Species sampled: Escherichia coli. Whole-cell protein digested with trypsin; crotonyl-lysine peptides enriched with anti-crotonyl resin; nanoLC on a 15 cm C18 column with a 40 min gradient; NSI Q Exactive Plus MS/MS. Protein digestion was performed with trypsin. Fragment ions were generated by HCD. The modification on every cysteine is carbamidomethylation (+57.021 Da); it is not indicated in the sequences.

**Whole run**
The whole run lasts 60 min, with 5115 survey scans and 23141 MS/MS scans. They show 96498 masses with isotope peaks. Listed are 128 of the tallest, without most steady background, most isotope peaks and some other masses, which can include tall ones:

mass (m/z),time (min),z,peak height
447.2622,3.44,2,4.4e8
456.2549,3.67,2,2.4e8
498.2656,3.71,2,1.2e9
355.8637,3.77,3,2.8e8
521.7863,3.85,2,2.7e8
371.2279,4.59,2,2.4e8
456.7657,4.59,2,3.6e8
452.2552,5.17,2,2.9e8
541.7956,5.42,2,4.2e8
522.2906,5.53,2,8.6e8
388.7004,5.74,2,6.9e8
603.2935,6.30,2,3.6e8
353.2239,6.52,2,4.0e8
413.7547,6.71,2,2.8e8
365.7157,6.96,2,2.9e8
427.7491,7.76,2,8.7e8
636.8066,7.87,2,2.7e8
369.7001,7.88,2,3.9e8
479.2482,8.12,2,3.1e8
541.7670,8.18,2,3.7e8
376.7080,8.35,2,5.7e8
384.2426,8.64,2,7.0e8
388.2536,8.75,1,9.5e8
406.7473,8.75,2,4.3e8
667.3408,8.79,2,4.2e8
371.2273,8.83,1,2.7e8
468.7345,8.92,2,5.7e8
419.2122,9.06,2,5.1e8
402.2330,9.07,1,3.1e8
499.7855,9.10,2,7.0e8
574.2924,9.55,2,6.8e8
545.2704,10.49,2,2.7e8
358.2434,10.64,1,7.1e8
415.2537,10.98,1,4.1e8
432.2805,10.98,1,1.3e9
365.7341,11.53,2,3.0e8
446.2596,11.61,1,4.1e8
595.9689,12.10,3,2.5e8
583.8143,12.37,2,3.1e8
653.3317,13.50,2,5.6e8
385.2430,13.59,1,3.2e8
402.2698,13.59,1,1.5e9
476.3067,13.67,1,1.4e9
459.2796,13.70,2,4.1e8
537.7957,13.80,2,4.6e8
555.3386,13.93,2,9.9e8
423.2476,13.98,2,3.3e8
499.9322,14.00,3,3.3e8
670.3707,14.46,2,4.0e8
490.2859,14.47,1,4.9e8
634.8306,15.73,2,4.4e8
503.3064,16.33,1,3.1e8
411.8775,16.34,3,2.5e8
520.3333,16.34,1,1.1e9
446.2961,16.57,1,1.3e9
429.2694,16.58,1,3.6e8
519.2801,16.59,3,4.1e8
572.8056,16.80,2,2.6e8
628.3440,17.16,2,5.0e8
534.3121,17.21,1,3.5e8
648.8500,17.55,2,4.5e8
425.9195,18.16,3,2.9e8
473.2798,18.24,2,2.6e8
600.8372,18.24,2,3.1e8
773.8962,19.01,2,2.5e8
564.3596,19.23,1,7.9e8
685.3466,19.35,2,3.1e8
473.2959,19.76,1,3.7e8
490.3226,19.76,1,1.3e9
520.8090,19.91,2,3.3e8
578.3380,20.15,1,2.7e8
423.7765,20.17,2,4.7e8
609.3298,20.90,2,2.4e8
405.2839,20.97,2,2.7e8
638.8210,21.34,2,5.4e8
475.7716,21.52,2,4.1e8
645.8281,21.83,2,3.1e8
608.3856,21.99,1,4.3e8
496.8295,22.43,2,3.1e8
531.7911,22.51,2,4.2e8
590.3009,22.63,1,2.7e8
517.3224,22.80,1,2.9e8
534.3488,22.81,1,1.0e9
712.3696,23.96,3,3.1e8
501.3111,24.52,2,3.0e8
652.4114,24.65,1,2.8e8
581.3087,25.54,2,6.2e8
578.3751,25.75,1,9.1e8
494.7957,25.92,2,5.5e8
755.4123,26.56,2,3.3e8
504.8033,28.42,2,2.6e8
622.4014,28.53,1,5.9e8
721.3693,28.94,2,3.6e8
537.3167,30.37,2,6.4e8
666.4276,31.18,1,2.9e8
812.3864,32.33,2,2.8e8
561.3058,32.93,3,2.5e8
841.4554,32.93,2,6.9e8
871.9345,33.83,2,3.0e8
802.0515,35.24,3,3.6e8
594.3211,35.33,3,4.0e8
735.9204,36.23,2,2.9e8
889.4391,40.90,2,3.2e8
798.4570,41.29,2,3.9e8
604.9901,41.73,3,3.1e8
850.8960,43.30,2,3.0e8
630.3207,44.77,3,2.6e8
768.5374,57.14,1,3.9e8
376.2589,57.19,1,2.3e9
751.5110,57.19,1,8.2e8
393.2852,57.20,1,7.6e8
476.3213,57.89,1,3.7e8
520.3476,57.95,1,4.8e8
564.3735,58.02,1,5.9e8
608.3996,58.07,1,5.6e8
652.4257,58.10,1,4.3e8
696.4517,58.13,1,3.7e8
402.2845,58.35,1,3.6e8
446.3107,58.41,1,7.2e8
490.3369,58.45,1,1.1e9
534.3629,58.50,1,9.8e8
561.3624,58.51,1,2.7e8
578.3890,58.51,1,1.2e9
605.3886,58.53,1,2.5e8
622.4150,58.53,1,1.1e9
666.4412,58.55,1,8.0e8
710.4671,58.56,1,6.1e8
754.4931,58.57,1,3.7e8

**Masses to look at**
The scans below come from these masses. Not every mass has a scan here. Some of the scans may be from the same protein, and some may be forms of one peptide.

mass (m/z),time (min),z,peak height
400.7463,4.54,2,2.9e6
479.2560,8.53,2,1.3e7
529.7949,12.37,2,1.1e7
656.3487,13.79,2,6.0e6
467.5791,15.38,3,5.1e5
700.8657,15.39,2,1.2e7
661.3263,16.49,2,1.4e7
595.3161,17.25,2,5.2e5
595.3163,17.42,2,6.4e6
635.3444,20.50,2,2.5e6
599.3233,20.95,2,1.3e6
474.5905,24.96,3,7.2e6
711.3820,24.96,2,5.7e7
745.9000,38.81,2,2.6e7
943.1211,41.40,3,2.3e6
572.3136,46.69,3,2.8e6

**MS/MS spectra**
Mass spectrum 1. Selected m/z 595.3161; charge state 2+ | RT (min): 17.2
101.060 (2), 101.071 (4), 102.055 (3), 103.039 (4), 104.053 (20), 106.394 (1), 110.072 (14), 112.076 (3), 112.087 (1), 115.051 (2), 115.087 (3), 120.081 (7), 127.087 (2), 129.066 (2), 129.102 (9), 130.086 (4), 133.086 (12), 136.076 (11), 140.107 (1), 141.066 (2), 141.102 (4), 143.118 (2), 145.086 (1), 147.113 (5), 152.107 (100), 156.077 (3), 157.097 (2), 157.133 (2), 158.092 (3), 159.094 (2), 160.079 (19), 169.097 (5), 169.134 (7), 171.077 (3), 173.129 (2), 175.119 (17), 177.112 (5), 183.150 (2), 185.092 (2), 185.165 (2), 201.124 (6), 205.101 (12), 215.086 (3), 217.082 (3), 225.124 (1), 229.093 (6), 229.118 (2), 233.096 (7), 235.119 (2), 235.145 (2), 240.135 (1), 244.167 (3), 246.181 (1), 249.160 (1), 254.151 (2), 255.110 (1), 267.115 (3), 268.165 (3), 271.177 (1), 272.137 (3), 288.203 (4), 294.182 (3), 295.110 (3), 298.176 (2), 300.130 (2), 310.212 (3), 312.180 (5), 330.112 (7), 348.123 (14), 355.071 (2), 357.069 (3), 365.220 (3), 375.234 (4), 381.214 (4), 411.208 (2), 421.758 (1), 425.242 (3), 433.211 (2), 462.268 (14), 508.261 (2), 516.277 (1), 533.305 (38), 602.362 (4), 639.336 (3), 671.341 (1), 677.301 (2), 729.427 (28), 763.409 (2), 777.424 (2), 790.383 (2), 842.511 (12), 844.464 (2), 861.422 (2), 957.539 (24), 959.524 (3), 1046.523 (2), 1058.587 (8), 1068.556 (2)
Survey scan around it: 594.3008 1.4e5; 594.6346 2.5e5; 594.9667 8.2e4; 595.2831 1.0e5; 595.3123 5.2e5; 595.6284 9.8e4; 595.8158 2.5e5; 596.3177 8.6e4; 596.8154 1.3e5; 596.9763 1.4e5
Peak assignments: 104.053 = immonium M | 112.087 = immonium R-NH3 | 158.092 = y1-NH3+ | 175.119 = y1+ | 205.101 = a2+ | 215.086 = b2-H2O+ | 233.096 = b2+ | 271.177 = y2-NH3+ | 288.203 = y2+ | 330.112 = b3-H2O+ | 348.123 = b3+ | 365.220 = y6++ | 375.234 = y3+ | 421.758 = y7++ | 425.242 = internal-DLK[Crotonyl] | 462.268 = y4+ | 508.261 = b9++ | 516.277 = y5-NH3+ | 533.305 = y5+ | 729.427 = y6+ | 842.511 = y7+ | 957.539 = y8+ | 1058.587 = y9+
Candidate peptides:
  MTDLK[Crotonyl]ASSLR [99%]
Source protein: Deoxyribose-phosphate aldolase (deoC, Q8XB36)

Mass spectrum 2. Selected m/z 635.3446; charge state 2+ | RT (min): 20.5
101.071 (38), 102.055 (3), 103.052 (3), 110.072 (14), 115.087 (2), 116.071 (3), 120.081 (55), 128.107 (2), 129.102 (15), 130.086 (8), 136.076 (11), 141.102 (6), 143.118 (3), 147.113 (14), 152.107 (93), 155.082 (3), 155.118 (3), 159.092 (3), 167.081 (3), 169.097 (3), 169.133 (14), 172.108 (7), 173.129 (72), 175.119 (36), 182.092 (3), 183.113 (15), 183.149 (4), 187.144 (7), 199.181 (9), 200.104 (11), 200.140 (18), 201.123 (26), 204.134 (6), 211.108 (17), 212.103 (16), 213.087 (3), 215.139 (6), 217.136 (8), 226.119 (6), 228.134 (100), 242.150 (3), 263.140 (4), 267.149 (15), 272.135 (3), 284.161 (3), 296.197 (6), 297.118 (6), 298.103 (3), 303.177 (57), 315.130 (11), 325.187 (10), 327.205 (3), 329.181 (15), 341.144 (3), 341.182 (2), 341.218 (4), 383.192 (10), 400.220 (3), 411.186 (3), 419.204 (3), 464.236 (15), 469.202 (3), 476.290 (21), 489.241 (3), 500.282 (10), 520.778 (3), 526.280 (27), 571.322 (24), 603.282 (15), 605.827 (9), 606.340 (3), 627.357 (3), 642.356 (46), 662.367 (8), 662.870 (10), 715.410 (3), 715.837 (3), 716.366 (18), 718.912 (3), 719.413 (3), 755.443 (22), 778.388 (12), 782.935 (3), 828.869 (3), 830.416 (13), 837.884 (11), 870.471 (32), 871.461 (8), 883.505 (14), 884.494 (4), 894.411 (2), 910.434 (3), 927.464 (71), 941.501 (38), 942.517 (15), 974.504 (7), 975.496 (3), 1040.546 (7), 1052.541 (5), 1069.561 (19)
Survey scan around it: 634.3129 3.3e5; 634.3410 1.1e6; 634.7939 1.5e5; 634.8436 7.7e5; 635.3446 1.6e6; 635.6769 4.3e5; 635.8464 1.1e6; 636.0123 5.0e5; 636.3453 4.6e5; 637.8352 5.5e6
Peak assignments: 101.071 = immonium Q | 102.055 = immonium E | 173.129 = a2+ | 175.119 = y1+ | 183.113 = b2-H2O+ | 201.123 = b2+ | 315.130 = internal-QAD | 329.181 = b3+ | 383.192 = b4-NH3+ | 400.220 = b4+ | 500.282 = y3+ | 526.280 = y9-H2O++ | 571.322 = y4+ | 642.356 = y5+ | 755.443 = y6+ | 870.471 = y7+ | 941.501 = y8+ | 1052.541 = y9-NH3+ | 1069.561 = y9+
Candidate peptides:
  SIQADIAAK[Crotonyl]ER [99%]
Source protein: Murein hydrolase activator EnvC (envC, P37690)

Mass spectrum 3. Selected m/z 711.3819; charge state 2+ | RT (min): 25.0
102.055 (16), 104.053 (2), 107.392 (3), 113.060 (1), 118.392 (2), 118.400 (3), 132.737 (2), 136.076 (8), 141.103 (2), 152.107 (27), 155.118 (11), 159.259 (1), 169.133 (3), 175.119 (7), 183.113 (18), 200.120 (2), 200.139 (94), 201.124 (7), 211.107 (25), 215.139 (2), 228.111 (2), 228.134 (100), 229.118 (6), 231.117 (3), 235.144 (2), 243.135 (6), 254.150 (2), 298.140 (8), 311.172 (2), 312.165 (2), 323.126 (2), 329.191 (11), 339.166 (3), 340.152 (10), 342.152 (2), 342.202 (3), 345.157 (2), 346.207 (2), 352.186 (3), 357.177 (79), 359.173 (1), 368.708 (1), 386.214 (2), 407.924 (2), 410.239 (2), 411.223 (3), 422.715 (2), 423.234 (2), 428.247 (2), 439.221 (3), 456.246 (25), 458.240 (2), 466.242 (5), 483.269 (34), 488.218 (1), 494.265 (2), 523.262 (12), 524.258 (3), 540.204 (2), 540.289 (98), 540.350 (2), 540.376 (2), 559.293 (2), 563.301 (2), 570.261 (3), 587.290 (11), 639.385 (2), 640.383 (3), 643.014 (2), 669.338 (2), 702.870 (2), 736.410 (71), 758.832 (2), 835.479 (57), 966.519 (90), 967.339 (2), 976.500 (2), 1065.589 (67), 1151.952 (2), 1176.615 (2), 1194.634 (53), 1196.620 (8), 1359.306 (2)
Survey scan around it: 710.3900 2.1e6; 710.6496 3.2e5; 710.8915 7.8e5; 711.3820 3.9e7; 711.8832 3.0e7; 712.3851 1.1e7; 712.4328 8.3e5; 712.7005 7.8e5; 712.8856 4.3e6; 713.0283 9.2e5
Peak assignments: 102.055 = immonium E | 104.053 = immonium M | 175.119 = y1+ | 200.139 = a2+ | 201.124 = internal-EV-CO | 211.107 = b2-NH3+ | 215.139 = internal-LE-CO | 228.134 = b2+ | 229.118 = internal-EV | 231.117 = internal-VM | 243.135 = internal-LE | 254.150 = internal-K[Crotonyl]G | 312.165 = y3-NH3+ | 329.191 = y3+ | 339.166 = b3-H2O+ | 340.152 = b3-NH3+ | 342.202 = internal-LEV | 357.177 = b3+ | 368.708 = y7++ | 386.214 = y4+ | 439.221 = b4-NH3+ | 456.246 = b4+ | 466.242 = y5-NH3+ | 483.269 = y5+ | 523.262 = y6-NH3+ | 540.289 = y6+ | 559.293 = a5+ | 570.261 = b5-NH3+ | 587.290 = b5+ | 702.870 = precursor-NH3++ | 736.410 = y7+ | 835.479 = y8+ | 966.519 = y9+ | 1065.589 = y10+ | 1176.615 = y11-H2O+ | 1194.634 = y11+
Candidate peptides:
  NLEVMVK[Crotonyl]GPGPGR [99%]
Source protein: Small ribosomal subunit protein uS11 (rpsK, P0A7S1)

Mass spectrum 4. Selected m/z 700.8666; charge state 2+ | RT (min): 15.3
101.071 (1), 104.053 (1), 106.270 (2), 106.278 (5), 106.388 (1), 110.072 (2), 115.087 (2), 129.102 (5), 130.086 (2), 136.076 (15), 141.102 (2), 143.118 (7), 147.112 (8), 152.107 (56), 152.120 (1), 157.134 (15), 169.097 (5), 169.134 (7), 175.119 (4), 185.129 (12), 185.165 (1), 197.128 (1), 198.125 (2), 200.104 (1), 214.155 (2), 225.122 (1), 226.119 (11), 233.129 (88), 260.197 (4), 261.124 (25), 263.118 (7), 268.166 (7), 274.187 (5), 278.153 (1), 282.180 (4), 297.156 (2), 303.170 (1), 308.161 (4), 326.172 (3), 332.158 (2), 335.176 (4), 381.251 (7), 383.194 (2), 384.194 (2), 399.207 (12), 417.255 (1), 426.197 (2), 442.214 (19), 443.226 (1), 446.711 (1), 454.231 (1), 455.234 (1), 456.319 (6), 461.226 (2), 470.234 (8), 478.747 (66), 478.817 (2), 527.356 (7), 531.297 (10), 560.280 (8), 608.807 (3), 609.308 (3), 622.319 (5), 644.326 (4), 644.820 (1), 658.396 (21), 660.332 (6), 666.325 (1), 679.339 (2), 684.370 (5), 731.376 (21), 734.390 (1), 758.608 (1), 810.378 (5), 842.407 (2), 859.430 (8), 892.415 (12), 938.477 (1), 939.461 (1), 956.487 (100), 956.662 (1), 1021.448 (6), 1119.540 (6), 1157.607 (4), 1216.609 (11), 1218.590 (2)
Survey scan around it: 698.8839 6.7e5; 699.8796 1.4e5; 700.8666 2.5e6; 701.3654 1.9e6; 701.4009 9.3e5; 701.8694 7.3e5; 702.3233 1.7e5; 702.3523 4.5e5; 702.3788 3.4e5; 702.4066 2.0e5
Peak assignments: 101.071 = immonium Q | 104.053 = immonium M | 129.102 = y1-H2O+ | 130.086 = y1-NH3+ | 136.076 = immonium Y | 141.102 = internal-AP-CO | 147.112 = y1+ | 157.134 = a2+ | 169.097 = internal-AP | 185.129 = b2+ | 198.125 = internal-PQ-CO | 200.104 = internal-QA | 226.119 = internal-PQ | 261.124 = y2-NH3+ | 278.153 = y2+ | 282.180 = b3+ | 297.156 = internal-PQA | 308.161 = internal-EK[Crotonyl]-H2O | 326.172 = internal-EK[Crotonyl] | 332.158 = internal-APY | 335.176 = y3+ | 383.194 = internal-EK[Crotonyl]G | 426.197 = internal-PQAE | 454.231 = internal-AEK[Crotonyl]G | 470.234 = y8-NH3++ | 478.747 = y8++ | 531.297 = y4+ | 560.280 = y9++ | 608.807 = y10++ | 609.308 = y10++ isotope | 622.319 = internal-PQAEK[Crotonyl] | 644.326 = y11++ | 660.332 = y5+ | 679.339 = internal-PQAEK[Crotonyl]G | 731.376 = y6+ | 842.407 = y7-NH3+ | 859.430 = y7+ | 938.477 = y8-H2O+ | 939.461 = y8-NH3+ | 956.487 = y8+ | 1119.540 = y9+ | 1216.609 = y10+
Candidate peptides:
  IAPYPQAEK[Crotonyl]GMK [99%]
Source protein: Ecotin (eco, Q8XE46)

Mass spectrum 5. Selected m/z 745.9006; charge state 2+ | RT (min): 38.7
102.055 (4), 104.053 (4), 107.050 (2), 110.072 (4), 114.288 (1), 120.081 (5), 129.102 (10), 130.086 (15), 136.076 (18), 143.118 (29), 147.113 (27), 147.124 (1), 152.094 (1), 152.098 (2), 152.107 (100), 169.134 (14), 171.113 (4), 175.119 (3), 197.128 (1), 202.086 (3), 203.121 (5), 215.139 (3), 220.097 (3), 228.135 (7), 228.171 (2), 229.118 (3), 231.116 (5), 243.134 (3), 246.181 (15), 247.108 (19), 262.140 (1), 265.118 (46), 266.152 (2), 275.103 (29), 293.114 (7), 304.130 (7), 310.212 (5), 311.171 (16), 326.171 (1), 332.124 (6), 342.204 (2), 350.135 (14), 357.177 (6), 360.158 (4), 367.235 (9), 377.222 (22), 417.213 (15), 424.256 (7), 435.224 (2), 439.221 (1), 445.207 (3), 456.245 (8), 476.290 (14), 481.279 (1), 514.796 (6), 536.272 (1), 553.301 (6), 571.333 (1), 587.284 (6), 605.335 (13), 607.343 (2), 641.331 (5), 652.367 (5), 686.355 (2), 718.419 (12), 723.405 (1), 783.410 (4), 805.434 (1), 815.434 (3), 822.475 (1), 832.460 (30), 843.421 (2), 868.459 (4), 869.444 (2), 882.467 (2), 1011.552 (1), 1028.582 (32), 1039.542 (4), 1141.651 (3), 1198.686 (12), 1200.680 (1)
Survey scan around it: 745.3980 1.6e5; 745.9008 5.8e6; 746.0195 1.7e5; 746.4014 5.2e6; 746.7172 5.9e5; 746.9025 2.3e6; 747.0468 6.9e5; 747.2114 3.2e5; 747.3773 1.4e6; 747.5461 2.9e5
Peak assignments: 102.055 = a1+ | 104.053 = immonium M | 129.102 = y1-H2O+ | 130.086 = y1-NH3+ | 136.076 = immonium Y | 143.118 = internal-GI-CO | 147.113 = y1+ | 171.113 = internal-GI | 203.121 = internal-VM-CO | 215.139 = internal-LE-CO | 228.135 = internal-NL | 228.171 = y2-H2O+ | 229.118 = internal-EV | 231.116 = internal-VM | 243.134 = internal-LE | 246.181 = y2+ | 265.118 = a2+ | 275.103 = b2-H2O+ | 293.114 = b2+ | 310.212 = internal-IK[Crotonyl] | 311.171 = internal-K[Crotonyl]N | 332.124 = b3-H2O+ | 342.204 = internal-LEV | 350.135 = b3+ | 357.177 = internal-NLE | 360.158 = internal-EVM | 367.235 = internal-GIK[Crotonyl] | 377.222 = y3+ | 424.256 = internal-IK[Crotonyl]N | 435.224 = b7-NH3++ | 445.207 = b4-H2O+ | 456.245 = internal-NLEV | 476.290 = y4+ | 481.279 = internal-GIK[Crotonyl]N | 514.796 = y8++ | 553.301 = internal-K[Crotonyl]NLE | 571.333 = y9++ | 605.335 = y5+ | 641.331 = b5-H2O+ | 718.419 = y6+ | 815.434 = y7-NH3+ | 832.460 = y7+ | 868.459 = b7-H2O+ | 869.444 = b7-NH3+ | 1011.552 = y8-NH3+ | 1028.582 = y8+ | 1198.686 = y10+
Candidate peptides:
  EYGIK[Crotonyl]NLEVMVK [99%]
Source protein: Small ribosomal subunit protein uS11 (rpsK, P0A7S1)

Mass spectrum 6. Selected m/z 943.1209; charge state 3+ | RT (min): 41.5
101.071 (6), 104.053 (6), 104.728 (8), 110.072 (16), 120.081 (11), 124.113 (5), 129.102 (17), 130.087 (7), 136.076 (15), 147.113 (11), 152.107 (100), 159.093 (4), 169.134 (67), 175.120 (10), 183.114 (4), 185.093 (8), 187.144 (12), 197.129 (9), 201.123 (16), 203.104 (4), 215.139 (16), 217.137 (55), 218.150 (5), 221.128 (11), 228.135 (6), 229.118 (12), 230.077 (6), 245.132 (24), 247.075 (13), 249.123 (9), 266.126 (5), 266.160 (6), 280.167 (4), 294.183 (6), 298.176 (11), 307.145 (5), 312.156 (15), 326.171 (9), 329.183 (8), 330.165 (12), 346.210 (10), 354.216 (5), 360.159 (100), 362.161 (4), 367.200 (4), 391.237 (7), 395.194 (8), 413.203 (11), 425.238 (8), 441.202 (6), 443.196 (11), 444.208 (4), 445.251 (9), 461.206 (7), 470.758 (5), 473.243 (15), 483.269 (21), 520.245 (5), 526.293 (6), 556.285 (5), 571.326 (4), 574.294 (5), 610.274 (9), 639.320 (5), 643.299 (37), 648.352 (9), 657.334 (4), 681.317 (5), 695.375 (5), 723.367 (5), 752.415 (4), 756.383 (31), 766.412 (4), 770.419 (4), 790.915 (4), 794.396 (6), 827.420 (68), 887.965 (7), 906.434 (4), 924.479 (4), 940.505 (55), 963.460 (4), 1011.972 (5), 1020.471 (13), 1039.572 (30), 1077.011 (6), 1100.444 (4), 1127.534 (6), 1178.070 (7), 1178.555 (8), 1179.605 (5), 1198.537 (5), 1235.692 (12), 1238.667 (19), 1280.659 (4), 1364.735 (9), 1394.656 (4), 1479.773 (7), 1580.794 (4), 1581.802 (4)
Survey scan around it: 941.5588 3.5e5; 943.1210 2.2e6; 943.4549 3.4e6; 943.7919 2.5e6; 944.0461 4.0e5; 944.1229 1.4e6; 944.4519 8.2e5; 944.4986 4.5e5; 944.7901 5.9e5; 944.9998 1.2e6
Peak assignments: 101.071 = immonium Q | 104.053 = immonium M | 110.072 = immonium H | 129.102 = y1-H2O+ | 130.087 = y1-NH3+ | 147.113 = y1+ | 185.093 = internal-TT-H2O | 187.144 = internal-LT-CO | 197.129 = internal-LT-H2O | 201.123 = y2-NH3+ | 203.104 = internal-TT | 215.139 = internal-LT | 217.137 = a2+ | 218.150 = y2+ | 228.135 = internal-LN | 229.118 = internal-DL | 230.077 = internal-ND | 245.132 = b2+ | 247.075 = internal-MD | 266.126 = internal-HQ | 298.176 = internal-EK[Crotonyl]-CO | 312.156 = internal-DLT-H2O | 326.171 = internal-EK[Crotonyl] | 329.183 = y3-NH3+ | 330.165 = internal-DLT | 346.210 = y3+ | 360.159 = b3+ | 425.238 = internal-EK[Crotonyl]V | 444.208 = internal-TLND | 445.251 = a4+ | 461.206 = internal-MDLT | 470.758 = y8++ | 473.243 = b4+ | 483.269 = y4+ | 556.285 = b5-H2O+ | 574.294 = b5+ | 643.299 = y5+ | 657.334 = b6-H2O+ | 756.383 = y6+ | 770.419 = b7-H2O+ | 790.915 = y13++ | 827.420 = y7+ | 940.505 = y8+ | 1020.471 = y17++ | 1039.572 = y9+ | 1077.011 = y18++ | 1127.534 = y19++ | 1178.070 = y20++ | 1235.692 = y10+ | 1364.735 = y11+ | 1479.773 = y12+
Candidate peptides:
  LMDLTTLNDDDTDEK[Crotonyl]VIALCHQAK [99%]
Source protein: Deoxyribose-phosphate aldolase (deoC, Q8XB36)

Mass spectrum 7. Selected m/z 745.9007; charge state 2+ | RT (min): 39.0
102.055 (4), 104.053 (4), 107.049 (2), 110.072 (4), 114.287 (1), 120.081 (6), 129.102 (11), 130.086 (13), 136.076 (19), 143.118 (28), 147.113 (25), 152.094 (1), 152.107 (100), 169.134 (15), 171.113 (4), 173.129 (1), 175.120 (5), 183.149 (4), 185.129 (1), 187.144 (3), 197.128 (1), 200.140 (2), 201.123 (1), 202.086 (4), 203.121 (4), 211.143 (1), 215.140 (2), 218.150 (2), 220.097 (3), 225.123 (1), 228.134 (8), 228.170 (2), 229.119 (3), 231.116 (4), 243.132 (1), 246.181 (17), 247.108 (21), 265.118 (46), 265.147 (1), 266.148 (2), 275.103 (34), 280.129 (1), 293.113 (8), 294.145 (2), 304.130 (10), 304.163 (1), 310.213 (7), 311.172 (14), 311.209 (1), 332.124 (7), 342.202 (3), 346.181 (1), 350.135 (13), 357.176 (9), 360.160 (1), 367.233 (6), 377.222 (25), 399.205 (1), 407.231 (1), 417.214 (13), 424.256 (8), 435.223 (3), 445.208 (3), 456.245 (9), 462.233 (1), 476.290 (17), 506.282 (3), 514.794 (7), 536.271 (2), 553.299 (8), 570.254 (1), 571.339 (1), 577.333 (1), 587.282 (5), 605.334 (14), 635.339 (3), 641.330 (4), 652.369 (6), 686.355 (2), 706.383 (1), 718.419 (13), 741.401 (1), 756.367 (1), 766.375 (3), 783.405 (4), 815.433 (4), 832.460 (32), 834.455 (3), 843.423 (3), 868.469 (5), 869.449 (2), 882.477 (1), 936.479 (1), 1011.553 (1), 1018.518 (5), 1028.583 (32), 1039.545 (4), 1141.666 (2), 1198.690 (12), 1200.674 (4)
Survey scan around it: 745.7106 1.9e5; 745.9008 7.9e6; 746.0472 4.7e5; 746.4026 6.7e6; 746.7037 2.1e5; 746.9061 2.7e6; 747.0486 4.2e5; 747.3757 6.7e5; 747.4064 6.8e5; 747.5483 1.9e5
The same precursor as scan 5 and at about the same time. Shared peaks include that scan's y4+, y5+, y6+, y7+, y8+, y8++, y9++ and y10+.
Peak assignments: 102.055 = a1+ | 104.053 = immonium M | 129.102 = y1-H2O+ | 130.086 = y1-NH3+ | 136.076 = immonium Y | 143.118 = internal-GI-CO | 147.113 = y1+ | 171.113 = internal-GI | 200.140 = internal-NL-CO | 201.123 = internal-EV-CO | 203.121 = internal-VM-CO | 215.140 = internal-LE-CO | 225.123 = internal-LE-H2O | 228.134 = internal-NL | 228.170 = y2-H2O+ | 229.119 = internal-EV | 231.116 = internal-VM | 243.132 = internal-LE | 246.181 = y2+ | 265.118 = a2+ | 275.103 = b2-H2O+ | 293.113 = b2+ | 310.213 = internal-IK[Crotonyl] | 311.172 = internal-K[Crotonyl]N | 332.124 = b3-H2O+ | 342.202 = internal-LEV | 350.135 = b3+ | 357.176 = internal-NLE | 360.160 = internal-EVM | 367.233 = internal-GIK[Crotonyl] | 377.222 = y3+ | 424.256 = internal-IK[Crotonyl]N | 435.223 = b7-NH3++ | 445.208 = b4-H2O+ | 456.245 = internal-NLEV | 476.290 = y4+ | 506.282 = y8-NH3++ | 514.794 = y8++ | 553.299 = internal-K[Crotonyl]NLE | 571.339 = y9++ | 605.334 = y5+ | 641.330 = b5-H2O+ | 718.419 = y6+ | 815.433 = y7-NH3+ | 832.460 = y7+ | 869.449 = b7-NH3+ | 1011.553 = y8-NH3+ | 1028.583 = y8+ | 1141.666 = y9+ | 1198.690 = y10+
Candidate peptides:
  EYGIK[Crotonyl]NLEVMVK [99%]
Source protein: Small ribosomal subunit protein uS11 (rpsK, P0A7S1)

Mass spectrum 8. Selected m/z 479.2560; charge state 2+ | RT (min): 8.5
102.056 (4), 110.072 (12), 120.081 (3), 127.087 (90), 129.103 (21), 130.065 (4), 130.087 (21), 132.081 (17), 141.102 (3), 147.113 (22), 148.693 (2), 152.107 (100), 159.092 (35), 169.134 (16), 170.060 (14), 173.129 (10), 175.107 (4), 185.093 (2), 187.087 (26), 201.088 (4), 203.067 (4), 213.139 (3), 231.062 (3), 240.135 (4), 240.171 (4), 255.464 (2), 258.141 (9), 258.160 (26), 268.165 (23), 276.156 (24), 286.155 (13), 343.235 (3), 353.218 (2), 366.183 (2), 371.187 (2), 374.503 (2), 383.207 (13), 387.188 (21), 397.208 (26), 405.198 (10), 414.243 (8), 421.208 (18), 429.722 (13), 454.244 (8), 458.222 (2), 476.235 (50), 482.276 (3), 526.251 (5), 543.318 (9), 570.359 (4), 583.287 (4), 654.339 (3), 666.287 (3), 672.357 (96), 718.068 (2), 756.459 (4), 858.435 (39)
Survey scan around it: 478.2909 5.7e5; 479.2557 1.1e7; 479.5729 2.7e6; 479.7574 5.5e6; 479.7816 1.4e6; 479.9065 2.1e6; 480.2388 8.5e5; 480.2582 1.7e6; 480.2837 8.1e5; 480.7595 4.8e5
Peak assignments: 102.056 = immonium E | 129.103 = y1-H2O+ | 130.087 = y1-NH3+ | 147.113 = y1+ | 159.092 = immonium W | 201.088 = internal-AE | 240.171 = internal-K[Crotonyl]A-CO | 258.160 = a2+ | 268.165 = internal-K[Crotonyl]A | 276.156 = y2+ | 286.155 = b2+ | 383.207 = internal-WK[Crotonyl] | 387.188 = y3-H2O+ | 397.208 = internal-K[Crotonyl]AE | 405.198 = y3+ | 421.208 = y6-NH3++ | 429.722 = y6++ | 454.244 = internal-WK[Crotonyl]A | 458.222 = y4-H2O+ | 476.235 = y4+ | 482.276 = b3+ | 526.251 = internal-K[Crotonyl]AEE | 583.287 = internal-WK[Crotonyl]AE | 654.339 = y5-H2O+ | 672.357 = y5+ | 858.435 = y6+
Candidate peptides:
  VWK[Crotonyl]AEEK [99%]
Source protein: Ecotin (eco, Q8XE46)

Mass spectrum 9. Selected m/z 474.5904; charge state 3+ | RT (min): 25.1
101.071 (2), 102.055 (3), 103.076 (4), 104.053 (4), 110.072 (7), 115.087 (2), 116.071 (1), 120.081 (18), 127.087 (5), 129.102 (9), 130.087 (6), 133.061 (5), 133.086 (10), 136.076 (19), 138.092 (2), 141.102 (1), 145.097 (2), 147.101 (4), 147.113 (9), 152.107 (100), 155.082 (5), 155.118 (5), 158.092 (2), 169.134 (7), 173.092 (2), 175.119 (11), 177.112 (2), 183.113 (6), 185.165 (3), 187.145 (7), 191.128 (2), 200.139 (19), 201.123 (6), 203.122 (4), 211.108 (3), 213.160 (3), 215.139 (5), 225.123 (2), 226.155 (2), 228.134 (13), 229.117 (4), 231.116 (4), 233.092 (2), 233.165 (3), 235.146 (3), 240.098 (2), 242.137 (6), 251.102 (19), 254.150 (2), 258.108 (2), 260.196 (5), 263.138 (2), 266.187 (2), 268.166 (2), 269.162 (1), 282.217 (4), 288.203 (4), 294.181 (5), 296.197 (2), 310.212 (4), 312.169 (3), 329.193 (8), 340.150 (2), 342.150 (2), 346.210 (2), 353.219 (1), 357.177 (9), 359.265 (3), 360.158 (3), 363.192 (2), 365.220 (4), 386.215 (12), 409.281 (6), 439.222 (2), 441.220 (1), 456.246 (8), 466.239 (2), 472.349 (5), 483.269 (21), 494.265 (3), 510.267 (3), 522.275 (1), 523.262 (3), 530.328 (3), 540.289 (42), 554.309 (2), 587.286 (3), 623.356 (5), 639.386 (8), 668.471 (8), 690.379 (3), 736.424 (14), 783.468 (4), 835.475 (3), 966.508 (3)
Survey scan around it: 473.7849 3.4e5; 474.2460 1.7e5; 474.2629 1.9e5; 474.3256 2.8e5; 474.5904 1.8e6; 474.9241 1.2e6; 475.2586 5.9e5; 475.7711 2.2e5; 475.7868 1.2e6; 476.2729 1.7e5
The same neutral mass as scan 3, in a different charge state and at about the same time. The peaks in common include that scan's b5+, y1+, y3+, y4+, y5+, y6+, y8+ and y9+.
Peak assignments: 102.055 = immonium E | 104.053 = immonium M | 158.092 = y1-NH3+ | 175.119 = y1+ | 200.139 = a2+ | 211.108 = b2-NH3+ | 228.134 = b2+ | 242.137 = y5++ | 312.169 = y3-NH3+ | 329.193 = y3+ | 340.150 = b3-NH3+ | 342.150 = internal-EVM-H2O | 353.219 = internal-VK[Crotonyl]G | 357.177 = b3+ | 360.158 = internal-EVM | 386.215 = y4+ | 439.222 = b4-NH3+ | 456.246 = b4+ | 466.239 = y5-NH3+ | 483.269 = y5+ | 510.267 = b9-NH3++ | 523.262 = y6-NH3+ | 540.289 = y6+ | 587.286 = b5+ | 835.475 = y8+ | 966.508 = y9+
Candidate peptides:
  NLEVMVK[Crotonyl]GPGPGR [99%]
Source protein: Small ribosomal subunit protein uS11 (rpsK, P0A7S1)

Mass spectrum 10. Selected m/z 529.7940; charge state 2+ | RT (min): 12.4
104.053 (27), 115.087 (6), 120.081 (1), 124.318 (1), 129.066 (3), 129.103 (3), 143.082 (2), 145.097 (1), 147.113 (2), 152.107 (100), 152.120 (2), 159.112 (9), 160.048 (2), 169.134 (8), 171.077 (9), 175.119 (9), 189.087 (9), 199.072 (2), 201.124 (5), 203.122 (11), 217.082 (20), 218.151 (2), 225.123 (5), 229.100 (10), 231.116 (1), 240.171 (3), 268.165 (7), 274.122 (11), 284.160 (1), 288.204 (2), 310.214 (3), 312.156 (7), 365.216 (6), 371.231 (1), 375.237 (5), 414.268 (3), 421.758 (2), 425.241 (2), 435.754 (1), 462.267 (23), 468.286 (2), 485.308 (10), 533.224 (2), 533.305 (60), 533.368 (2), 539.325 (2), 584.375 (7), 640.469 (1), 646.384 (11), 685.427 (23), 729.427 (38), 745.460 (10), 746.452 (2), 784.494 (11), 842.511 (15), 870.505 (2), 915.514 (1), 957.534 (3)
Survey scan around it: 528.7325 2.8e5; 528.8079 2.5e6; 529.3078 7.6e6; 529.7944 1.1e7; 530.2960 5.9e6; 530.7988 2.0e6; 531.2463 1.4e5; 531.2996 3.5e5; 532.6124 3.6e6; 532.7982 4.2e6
Relative to scan 1, the neutral mass is about 131.04 Da lighter. Recurring here: that scan's y3+, y4+, y5+, y6+, y6++, y7+, y7++ and y8+. Shifted by that mass: that scan's b3+ to 217.082 (b2+ here).
Peak assignments: 175.119 = y1+ | 189.087 = a2+ | 199.072 = b2-H2O+ | 217.082 = b2+ | 288.204 = y2+ | 312.156 = b3-H2O+ | 365.216 = y6++ | 375.237 = y3+ | 421.758 = y7++ | 425.241 = internal-DLK[Crotonyl] | 462.267 = y4+ | 533.305 = y5+ | 729.427 = y6+ | 842.511 = y7+ | 957.534 = y8+
Candidate peptides:
  TDLK[Crotonyl]ASSLR [99%]
Source protein: Deoxyribose-phosphate aldolase (deoC, Q8XB36)

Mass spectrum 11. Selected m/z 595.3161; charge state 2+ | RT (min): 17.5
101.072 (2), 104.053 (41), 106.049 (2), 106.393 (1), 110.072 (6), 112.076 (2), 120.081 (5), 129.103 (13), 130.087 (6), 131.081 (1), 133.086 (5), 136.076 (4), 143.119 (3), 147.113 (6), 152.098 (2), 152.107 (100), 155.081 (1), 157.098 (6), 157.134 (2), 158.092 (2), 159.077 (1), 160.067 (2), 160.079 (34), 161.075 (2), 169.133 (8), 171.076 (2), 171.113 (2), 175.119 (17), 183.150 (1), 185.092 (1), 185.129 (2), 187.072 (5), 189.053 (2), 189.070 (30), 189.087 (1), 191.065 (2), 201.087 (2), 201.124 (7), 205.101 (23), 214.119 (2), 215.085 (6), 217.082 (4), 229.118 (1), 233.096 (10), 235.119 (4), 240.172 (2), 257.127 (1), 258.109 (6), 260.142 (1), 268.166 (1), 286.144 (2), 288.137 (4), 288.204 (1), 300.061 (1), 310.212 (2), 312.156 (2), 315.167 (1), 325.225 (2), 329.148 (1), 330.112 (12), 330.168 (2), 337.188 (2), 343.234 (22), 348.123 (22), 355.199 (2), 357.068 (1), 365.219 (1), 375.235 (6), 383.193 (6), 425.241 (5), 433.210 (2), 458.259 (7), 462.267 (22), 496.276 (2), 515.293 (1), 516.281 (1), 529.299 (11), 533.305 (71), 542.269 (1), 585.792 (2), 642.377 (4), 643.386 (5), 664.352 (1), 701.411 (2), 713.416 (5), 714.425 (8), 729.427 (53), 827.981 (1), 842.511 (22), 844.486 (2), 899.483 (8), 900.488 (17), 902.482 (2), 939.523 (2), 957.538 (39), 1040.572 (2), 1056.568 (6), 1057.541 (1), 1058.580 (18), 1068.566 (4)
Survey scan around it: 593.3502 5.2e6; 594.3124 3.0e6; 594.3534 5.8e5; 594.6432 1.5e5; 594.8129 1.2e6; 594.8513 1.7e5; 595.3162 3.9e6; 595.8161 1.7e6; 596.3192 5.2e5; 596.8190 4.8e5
The same precursor as scan 1 and at about the same time. The peaks in common include scan 1's y3+, y4+, y5+, y6+, y6++, y7+, y8+ and y9+.
Peak assignments: 104.053 = immonium M | 131.081 = internal-AS-CO | 158.092 = y1-NH3+ | 159.077 = internal-AS | 175.119 = y1+ | 189.087 = internal-TD-CO | 201.124 = internal-SL | 205.101 = a2+ | 215.085 = b2-H2O+ | 217.082 = internal-TD | 229.118 = internal-DL | 233.096 = b2+ | 240.172 = internal-K[Crotonyl]A-CO | 268.166 = internal-K[Crotonyl]A | 288.204 = y2+ | 310.212 = internal-LK[Crotonyl] | 312.156 = internal-TDL-H2O | 330.112 = b3-H2O+ | 330.168 = internal-TDL | 337.188 = internal-K[Crotonyl]AS-H2O | 348.123 = b3+ | 355.199 = internal-K[Crotonyl]AS | 365.219 = y6++ | 375.235 = y3+ | 425.241 = internal-DLK[Crotonyl] | 462.267 = y4+ | 496.276 = internal-DLK[Crotonyl]A | 515.293 = y5-H2O+ | 516.281 = y5-NH3+ | 533.305 = y5+ | 729.427 = y6+ | 842.511 = y7+ | 939.523 = y8-H2O+ | 957.538 = y8+ | 1040.572 = y9-H2O+ | 1058.580 = y9+
Candidate peptides:
  MTDLK[Crotonyl]ASSLR [99%]
Source protein: Deoxyribose-phosphate aldolase (deoC, Q8XB36)

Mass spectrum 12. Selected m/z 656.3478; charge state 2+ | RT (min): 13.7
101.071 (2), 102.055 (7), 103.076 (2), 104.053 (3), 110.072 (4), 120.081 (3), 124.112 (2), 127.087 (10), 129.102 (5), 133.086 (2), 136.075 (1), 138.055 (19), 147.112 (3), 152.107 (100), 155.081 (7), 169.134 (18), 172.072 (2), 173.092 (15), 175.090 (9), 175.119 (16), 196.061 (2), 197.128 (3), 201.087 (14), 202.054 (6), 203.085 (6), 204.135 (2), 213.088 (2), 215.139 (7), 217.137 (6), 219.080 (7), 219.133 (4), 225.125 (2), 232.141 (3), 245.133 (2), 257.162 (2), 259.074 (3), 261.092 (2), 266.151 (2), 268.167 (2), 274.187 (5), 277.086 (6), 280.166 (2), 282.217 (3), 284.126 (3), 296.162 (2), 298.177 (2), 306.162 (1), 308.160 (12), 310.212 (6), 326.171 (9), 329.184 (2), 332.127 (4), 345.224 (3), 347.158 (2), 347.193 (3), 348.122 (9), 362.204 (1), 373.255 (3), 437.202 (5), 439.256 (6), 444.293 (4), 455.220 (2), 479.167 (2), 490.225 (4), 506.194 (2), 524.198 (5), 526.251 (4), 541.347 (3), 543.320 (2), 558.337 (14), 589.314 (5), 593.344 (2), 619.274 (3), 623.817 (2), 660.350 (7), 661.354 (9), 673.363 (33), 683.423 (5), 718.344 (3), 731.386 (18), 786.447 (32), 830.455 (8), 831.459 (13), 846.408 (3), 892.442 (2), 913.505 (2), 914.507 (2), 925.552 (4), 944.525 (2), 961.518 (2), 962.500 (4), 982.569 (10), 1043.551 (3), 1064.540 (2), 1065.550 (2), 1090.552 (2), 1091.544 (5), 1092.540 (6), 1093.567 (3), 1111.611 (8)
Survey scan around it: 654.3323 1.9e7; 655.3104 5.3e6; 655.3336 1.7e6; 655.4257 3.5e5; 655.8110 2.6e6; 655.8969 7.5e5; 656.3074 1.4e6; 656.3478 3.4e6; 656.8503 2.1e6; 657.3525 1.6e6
Peak assignments: 102.055 = immonium E | 173.092 = a2+ | 175.119 = y1+ | 201.087 = b2+ | 257.162 = y2-NH3+ | 274.187 = y2+ | 373.255 = y3+ | 439.256 = internal-EK[Crotonyl]I | 444.293 = y4+ | 526.251 = b4+ | 558.337 = y5+ | 673.363 = y6+ | 786.447 = y7+ | 982.569 = y8+ | 1111.611 = y9+
Candidate peptides:
  AEEK[Crotonyl]IDNAVVR [99%]
Source protein: Ecotin (eco, Q8XE46)

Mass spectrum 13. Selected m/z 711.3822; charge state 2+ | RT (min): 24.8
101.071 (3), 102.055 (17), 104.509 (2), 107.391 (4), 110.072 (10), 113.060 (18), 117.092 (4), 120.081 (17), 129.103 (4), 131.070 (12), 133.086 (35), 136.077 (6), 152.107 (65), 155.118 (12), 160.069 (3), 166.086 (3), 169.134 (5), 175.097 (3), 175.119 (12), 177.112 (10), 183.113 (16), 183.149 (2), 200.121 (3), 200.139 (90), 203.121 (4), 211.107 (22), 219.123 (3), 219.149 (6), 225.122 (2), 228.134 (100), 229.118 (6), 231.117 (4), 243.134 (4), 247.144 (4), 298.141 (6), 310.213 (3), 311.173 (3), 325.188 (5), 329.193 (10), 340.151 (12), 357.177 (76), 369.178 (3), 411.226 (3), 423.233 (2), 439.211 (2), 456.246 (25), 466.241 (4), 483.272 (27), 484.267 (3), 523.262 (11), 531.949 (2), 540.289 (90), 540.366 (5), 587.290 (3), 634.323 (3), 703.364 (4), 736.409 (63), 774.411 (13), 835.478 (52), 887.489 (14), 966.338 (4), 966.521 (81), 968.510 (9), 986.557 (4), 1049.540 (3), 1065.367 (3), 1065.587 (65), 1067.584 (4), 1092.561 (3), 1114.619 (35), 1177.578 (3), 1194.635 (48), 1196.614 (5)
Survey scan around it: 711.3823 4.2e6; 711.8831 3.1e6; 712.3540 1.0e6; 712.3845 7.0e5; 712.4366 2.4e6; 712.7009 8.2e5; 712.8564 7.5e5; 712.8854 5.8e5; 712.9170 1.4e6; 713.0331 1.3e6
The same neutral mass as scan 9, at another charge and at about the same time. The peaks in common include that scan's b4+, b5+, y1+, y3+, y5+, y6+, y8+ and y9+.
Peak assignments: 102.055 = immonium E | 175.119 = y1+ | 200.139 = a2+ | 203.121 = internal-VM-CO | 211.107 = b2-NH3+ | 225.122 = internal-LE-H2O | 228.134 = b2+ | 229.118 = internal-EV | 231.117 = internal-VM | 243.134 = internal-LE | 329.193 = y3+ | 340.151 = b3-NH3+ | 357.177 = b3+ | 456.246 = b4+ | 466.241 = y5-NH3+ | 483.272 = y5+ | 523.262 = y6-NH3+ | 540.289 = y6+ | 587.290 = b5+ | 736.409 = y7+ | 835.478 = y8+ | 966.521 = y9+ | 1065.587 = y10+ | 1194.635 = y11+
Candidate peptides:
  NLEVMVK[Crotonyl]GPGPGR [99%]
Source protein: Small ribosomal subunit protein uS11 (rpsK, P0A7S1)

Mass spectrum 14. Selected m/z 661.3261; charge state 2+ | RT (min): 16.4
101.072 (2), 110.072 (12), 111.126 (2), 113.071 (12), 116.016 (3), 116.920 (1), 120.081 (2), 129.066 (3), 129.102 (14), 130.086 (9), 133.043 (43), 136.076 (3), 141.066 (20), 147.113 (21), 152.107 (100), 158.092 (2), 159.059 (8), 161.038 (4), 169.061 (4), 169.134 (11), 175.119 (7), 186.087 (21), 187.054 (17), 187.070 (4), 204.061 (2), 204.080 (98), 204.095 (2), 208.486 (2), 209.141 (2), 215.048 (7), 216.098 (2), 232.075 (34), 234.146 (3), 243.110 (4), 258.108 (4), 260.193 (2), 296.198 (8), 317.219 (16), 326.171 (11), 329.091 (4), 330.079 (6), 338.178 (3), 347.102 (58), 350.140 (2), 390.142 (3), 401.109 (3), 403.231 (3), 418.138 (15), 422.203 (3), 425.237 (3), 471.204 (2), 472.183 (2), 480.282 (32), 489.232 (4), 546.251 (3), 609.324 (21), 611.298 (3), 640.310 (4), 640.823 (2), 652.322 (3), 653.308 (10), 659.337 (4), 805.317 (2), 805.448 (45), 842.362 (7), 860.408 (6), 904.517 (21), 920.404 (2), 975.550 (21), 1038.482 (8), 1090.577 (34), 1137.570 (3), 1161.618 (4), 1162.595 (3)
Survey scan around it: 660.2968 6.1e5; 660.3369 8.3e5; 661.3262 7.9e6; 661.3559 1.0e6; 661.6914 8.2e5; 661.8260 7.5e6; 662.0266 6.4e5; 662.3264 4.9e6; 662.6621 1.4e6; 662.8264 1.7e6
Peak assignments: 129.102 = y1-H2O+ | 130.086 = y1-NH3+ | 133.043 = a1+ | 136.076 = immonium Y | 147.113 = y1+ | 187.070 = internal-AD | 204.080 = a2+ | 232.075 = b2+ | 258.108 = internal-ADA | 260.193 = y2+ | 296.198 = internal-VK[Crotonyl] | 317.219 = y3+ | 326.171 = internal-K[Crotonyl]E | 329.091 = b3-H2O+ | 347.102 = b3+ | 390.142 = a4+ | 403.231 = y6++ | 418.138 = b4+ | 425.237 = internal-VK[Crotonyl]E | 480.282 = y4+ | 489.232 = internal-K[Crotonyl]EY | 546.251 = internal-K[Crotonyl]EYG | 609.324 = y5+ | 652.322 = precursor-H2O++ | 805.448 = y6+ | 842.362 = b7+ | 904.517 = y7+ | 975.550 = y8+ | 1090.577 = y9+ | 1161.618 = y10+
Candidate peptides:
  CADAVK[Crotonyl]EYGIK [99%]
Source protein: Small ribosomal subunit protein uS11 (rpsK, P0A7S1)

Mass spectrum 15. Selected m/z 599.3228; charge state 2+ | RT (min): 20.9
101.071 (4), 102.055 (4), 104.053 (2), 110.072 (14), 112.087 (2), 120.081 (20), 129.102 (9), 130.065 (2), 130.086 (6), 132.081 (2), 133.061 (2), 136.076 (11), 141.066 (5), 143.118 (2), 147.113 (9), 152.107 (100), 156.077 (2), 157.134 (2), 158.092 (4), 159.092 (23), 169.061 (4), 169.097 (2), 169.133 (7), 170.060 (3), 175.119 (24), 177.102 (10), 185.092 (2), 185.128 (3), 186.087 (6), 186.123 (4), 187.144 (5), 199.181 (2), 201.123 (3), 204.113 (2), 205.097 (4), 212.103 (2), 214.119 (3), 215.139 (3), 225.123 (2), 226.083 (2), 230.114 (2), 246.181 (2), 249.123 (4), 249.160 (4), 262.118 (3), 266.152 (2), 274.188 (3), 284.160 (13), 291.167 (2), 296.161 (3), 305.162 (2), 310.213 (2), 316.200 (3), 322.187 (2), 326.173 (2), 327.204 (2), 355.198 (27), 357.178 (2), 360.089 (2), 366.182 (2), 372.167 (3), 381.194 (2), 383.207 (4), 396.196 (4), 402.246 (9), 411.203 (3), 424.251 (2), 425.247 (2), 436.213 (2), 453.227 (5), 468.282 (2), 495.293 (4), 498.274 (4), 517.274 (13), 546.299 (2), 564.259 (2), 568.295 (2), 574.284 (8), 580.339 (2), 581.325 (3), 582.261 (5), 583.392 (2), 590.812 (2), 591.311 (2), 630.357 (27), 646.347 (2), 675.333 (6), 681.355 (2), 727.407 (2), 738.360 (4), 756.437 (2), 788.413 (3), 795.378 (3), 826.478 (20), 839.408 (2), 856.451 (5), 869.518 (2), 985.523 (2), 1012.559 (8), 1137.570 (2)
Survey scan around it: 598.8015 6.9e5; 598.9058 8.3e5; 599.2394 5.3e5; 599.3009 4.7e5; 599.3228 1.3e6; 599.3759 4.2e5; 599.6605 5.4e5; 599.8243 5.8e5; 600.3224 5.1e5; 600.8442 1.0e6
Peak assignments: 101.071 = immonium Q | 112.087 = immonium R-NH3 | 158.092 = a2+ | 159.092 = immonium W | 169.061 = b2-NH3+ | 175.119 = y1+ | 186.087 = b2+ | 274.188 = y2+ | 357.178 = internal-IDQ | 372.167 = b3+ | 402.246 = y3+ | 498.274 = y7-NH3++ | 517.274 = y4+ | 590.812 = precursor-NH3++ | 591.311 = precursor-NH3++ isotope | 630.357 = y5+ | 826.478 = y6+ | 1012.559 = y7+
Candidate peptides:
  ANWK[Crotonyl]IDQVR [99%]
Source protein: Adenylate cyclase (cyaA, Q8XAP1)
Another precursor seems to contribute: GFGFITPADGSK/2 at m/z 598.80, with 147.113 = y1+ | 205.097 = b2+ | 262.118 = b3+ | 291.167 = y3+ | 574.284 = y6+ | 675.333 = y7+ | 788.413 = y8+

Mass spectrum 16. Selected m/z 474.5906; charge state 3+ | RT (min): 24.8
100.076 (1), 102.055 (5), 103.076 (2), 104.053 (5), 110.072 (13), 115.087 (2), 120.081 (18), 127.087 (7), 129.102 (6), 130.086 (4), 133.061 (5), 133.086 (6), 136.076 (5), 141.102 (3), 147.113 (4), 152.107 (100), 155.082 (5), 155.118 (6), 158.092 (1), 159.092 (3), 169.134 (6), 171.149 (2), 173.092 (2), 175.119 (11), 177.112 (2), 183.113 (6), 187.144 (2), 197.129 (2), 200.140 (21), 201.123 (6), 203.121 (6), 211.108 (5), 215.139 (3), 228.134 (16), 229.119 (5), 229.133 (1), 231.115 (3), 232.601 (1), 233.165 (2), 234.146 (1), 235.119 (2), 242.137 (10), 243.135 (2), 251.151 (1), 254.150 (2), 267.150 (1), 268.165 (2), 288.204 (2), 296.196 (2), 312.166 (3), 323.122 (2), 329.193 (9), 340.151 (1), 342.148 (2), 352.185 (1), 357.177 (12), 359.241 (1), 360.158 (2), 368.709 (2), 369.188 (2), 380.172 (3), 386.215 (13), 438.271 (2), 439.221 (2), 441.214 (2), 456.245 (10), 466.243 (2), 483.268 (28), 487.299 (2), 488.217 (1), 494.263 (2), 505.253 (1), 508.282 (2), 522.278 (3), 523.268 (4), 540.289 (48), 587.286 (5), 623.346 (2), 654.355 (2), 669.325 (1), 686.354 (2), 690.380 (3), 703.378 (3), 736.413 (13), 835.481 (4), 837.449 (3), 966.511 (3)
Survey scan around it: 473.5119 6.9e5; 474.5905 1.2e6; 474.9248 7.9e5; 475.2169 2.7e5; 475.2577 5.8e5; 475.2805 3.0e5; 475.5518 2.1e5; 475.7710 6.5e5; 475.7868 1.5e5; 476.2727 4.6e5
Same neutral mass as scan 13, in a different charge state and at about the same time. The peaks in common include scan 13's b5+, y1+, y3+, y5+, y6+, y7+, y8+ and y9+.
Peak assignments: 102.055 = immonium E | 104.053 = immonium M | 127.087 = internal-GP-CO | 155.082 = internal-GP | 158.092 = y1-NH3+ | 175.119 = y1+ | 200.140 = a2+ | 201.123 = internal-EV-CO | 203.121 = internal-VM-CO | 211.108 = b2-NH3+ | 215.139 = internal-LE-CO | 228.134 = b2+ | 229.119 = internal-EV | 231.115 = internal-VM | 242.137 = y5++ | 243.135 = internal-LE | 254.150 = internal-K[Crotonyl]G | 296.196 = internal-VK[Crotonyl] | 312.166 = y3-NH3+ | 329.193 = y3+ | 340.151 = b3-NH3+ | 342.148 = internal-EVM-H2O | 357.177 = b3+ | 360.158 = internal-EVM | 368.709 = y7++ | 369.188 = y4-NH3+ | 386.215 = y4+ | 439.221 = b4-NH3+ | 456.245 = b4+ | 466.243 = y5-NH3+ | 483.268 = y5+ | 523.268 = y6-NH3+ | 540.289 = y6+ | 587.286 = b5+ | 654.355 = y12++ | 669.325 = b6-NH3+ | 686.354 = b6+ | 736.413 = y7+ | 835.481 = y8+ | 966.511 = y9+
Candidate peptides:
  NLEVMVK[Crotonyl]GPGPGR [99%]
Source protein: Small ribosomal subunit protein uS11 (rpsK, P0A7S1)

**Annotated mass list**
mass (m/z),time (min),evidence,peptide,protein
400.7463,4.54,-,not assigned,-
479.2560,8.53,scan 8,VWK[Crotonyl]AEEK,eco
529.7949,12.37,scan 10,TDLK[Crotonyl]ASSLR,deoC
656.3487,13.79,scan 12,AEEK[Crotonyl]IDNAVVR,eco
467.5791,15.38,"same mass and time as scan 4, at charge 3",IAPYPQAEK[Crotonyl]GMK,eco
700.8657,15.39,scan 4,IAPYPQAEK[Crotonyl]GMK,eco
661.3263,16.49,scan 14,CADAVK[Crotonyl]EYGIK,rpsK
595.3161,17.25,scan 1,MTDLK[Crotonyl]ASSLR,deoC
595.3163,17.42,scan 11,MTDLK[Crotonyl]ASSLR,deoC
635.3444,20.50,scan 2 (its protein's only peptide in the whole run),SIQADIAAK[Crotonyl]ER,envC (rests on one peptide)
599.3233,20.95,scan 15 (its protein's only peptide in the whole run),ANWK[Crotonyl]IDQVR,cyaA (rests on one peptide)
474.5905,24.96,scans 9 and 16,NLEVMVK[Crotonyl]GPGPGR,rpsK
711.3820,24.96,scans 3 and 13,NLEVMVK[Crotonyl]GPGPGR,rpsK
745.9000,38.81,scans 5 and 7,EYGIK[Crotonyl]NLEVMVK,rpsK
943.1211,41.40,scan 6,LMDLTTLNDDDTDEK[Crotonyl]VIALCHQAK,deoC
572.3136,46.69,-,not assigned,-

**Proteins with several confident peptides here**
- Scans 1, 6, 10 and 11: 3 peptides of Deoxyribose-phosphate aldolase (deoC, Q8XB36). These scans cover residues 1-10 and 14-37 of its 259 residues.
- Scans 3, 5, 7, 9, 13, 14 and 16: 3 peptides of Small ribosomal subunit protein uS11 (rpsK, P0A7S1). These scans cover residues 70-93 of its 129 residues.
- Scans 4, 8 and 12: 3 peptides of Ecotin (eco, Q8XE46). These scans cover residues 30-41 and 149-162 of its 162 residues.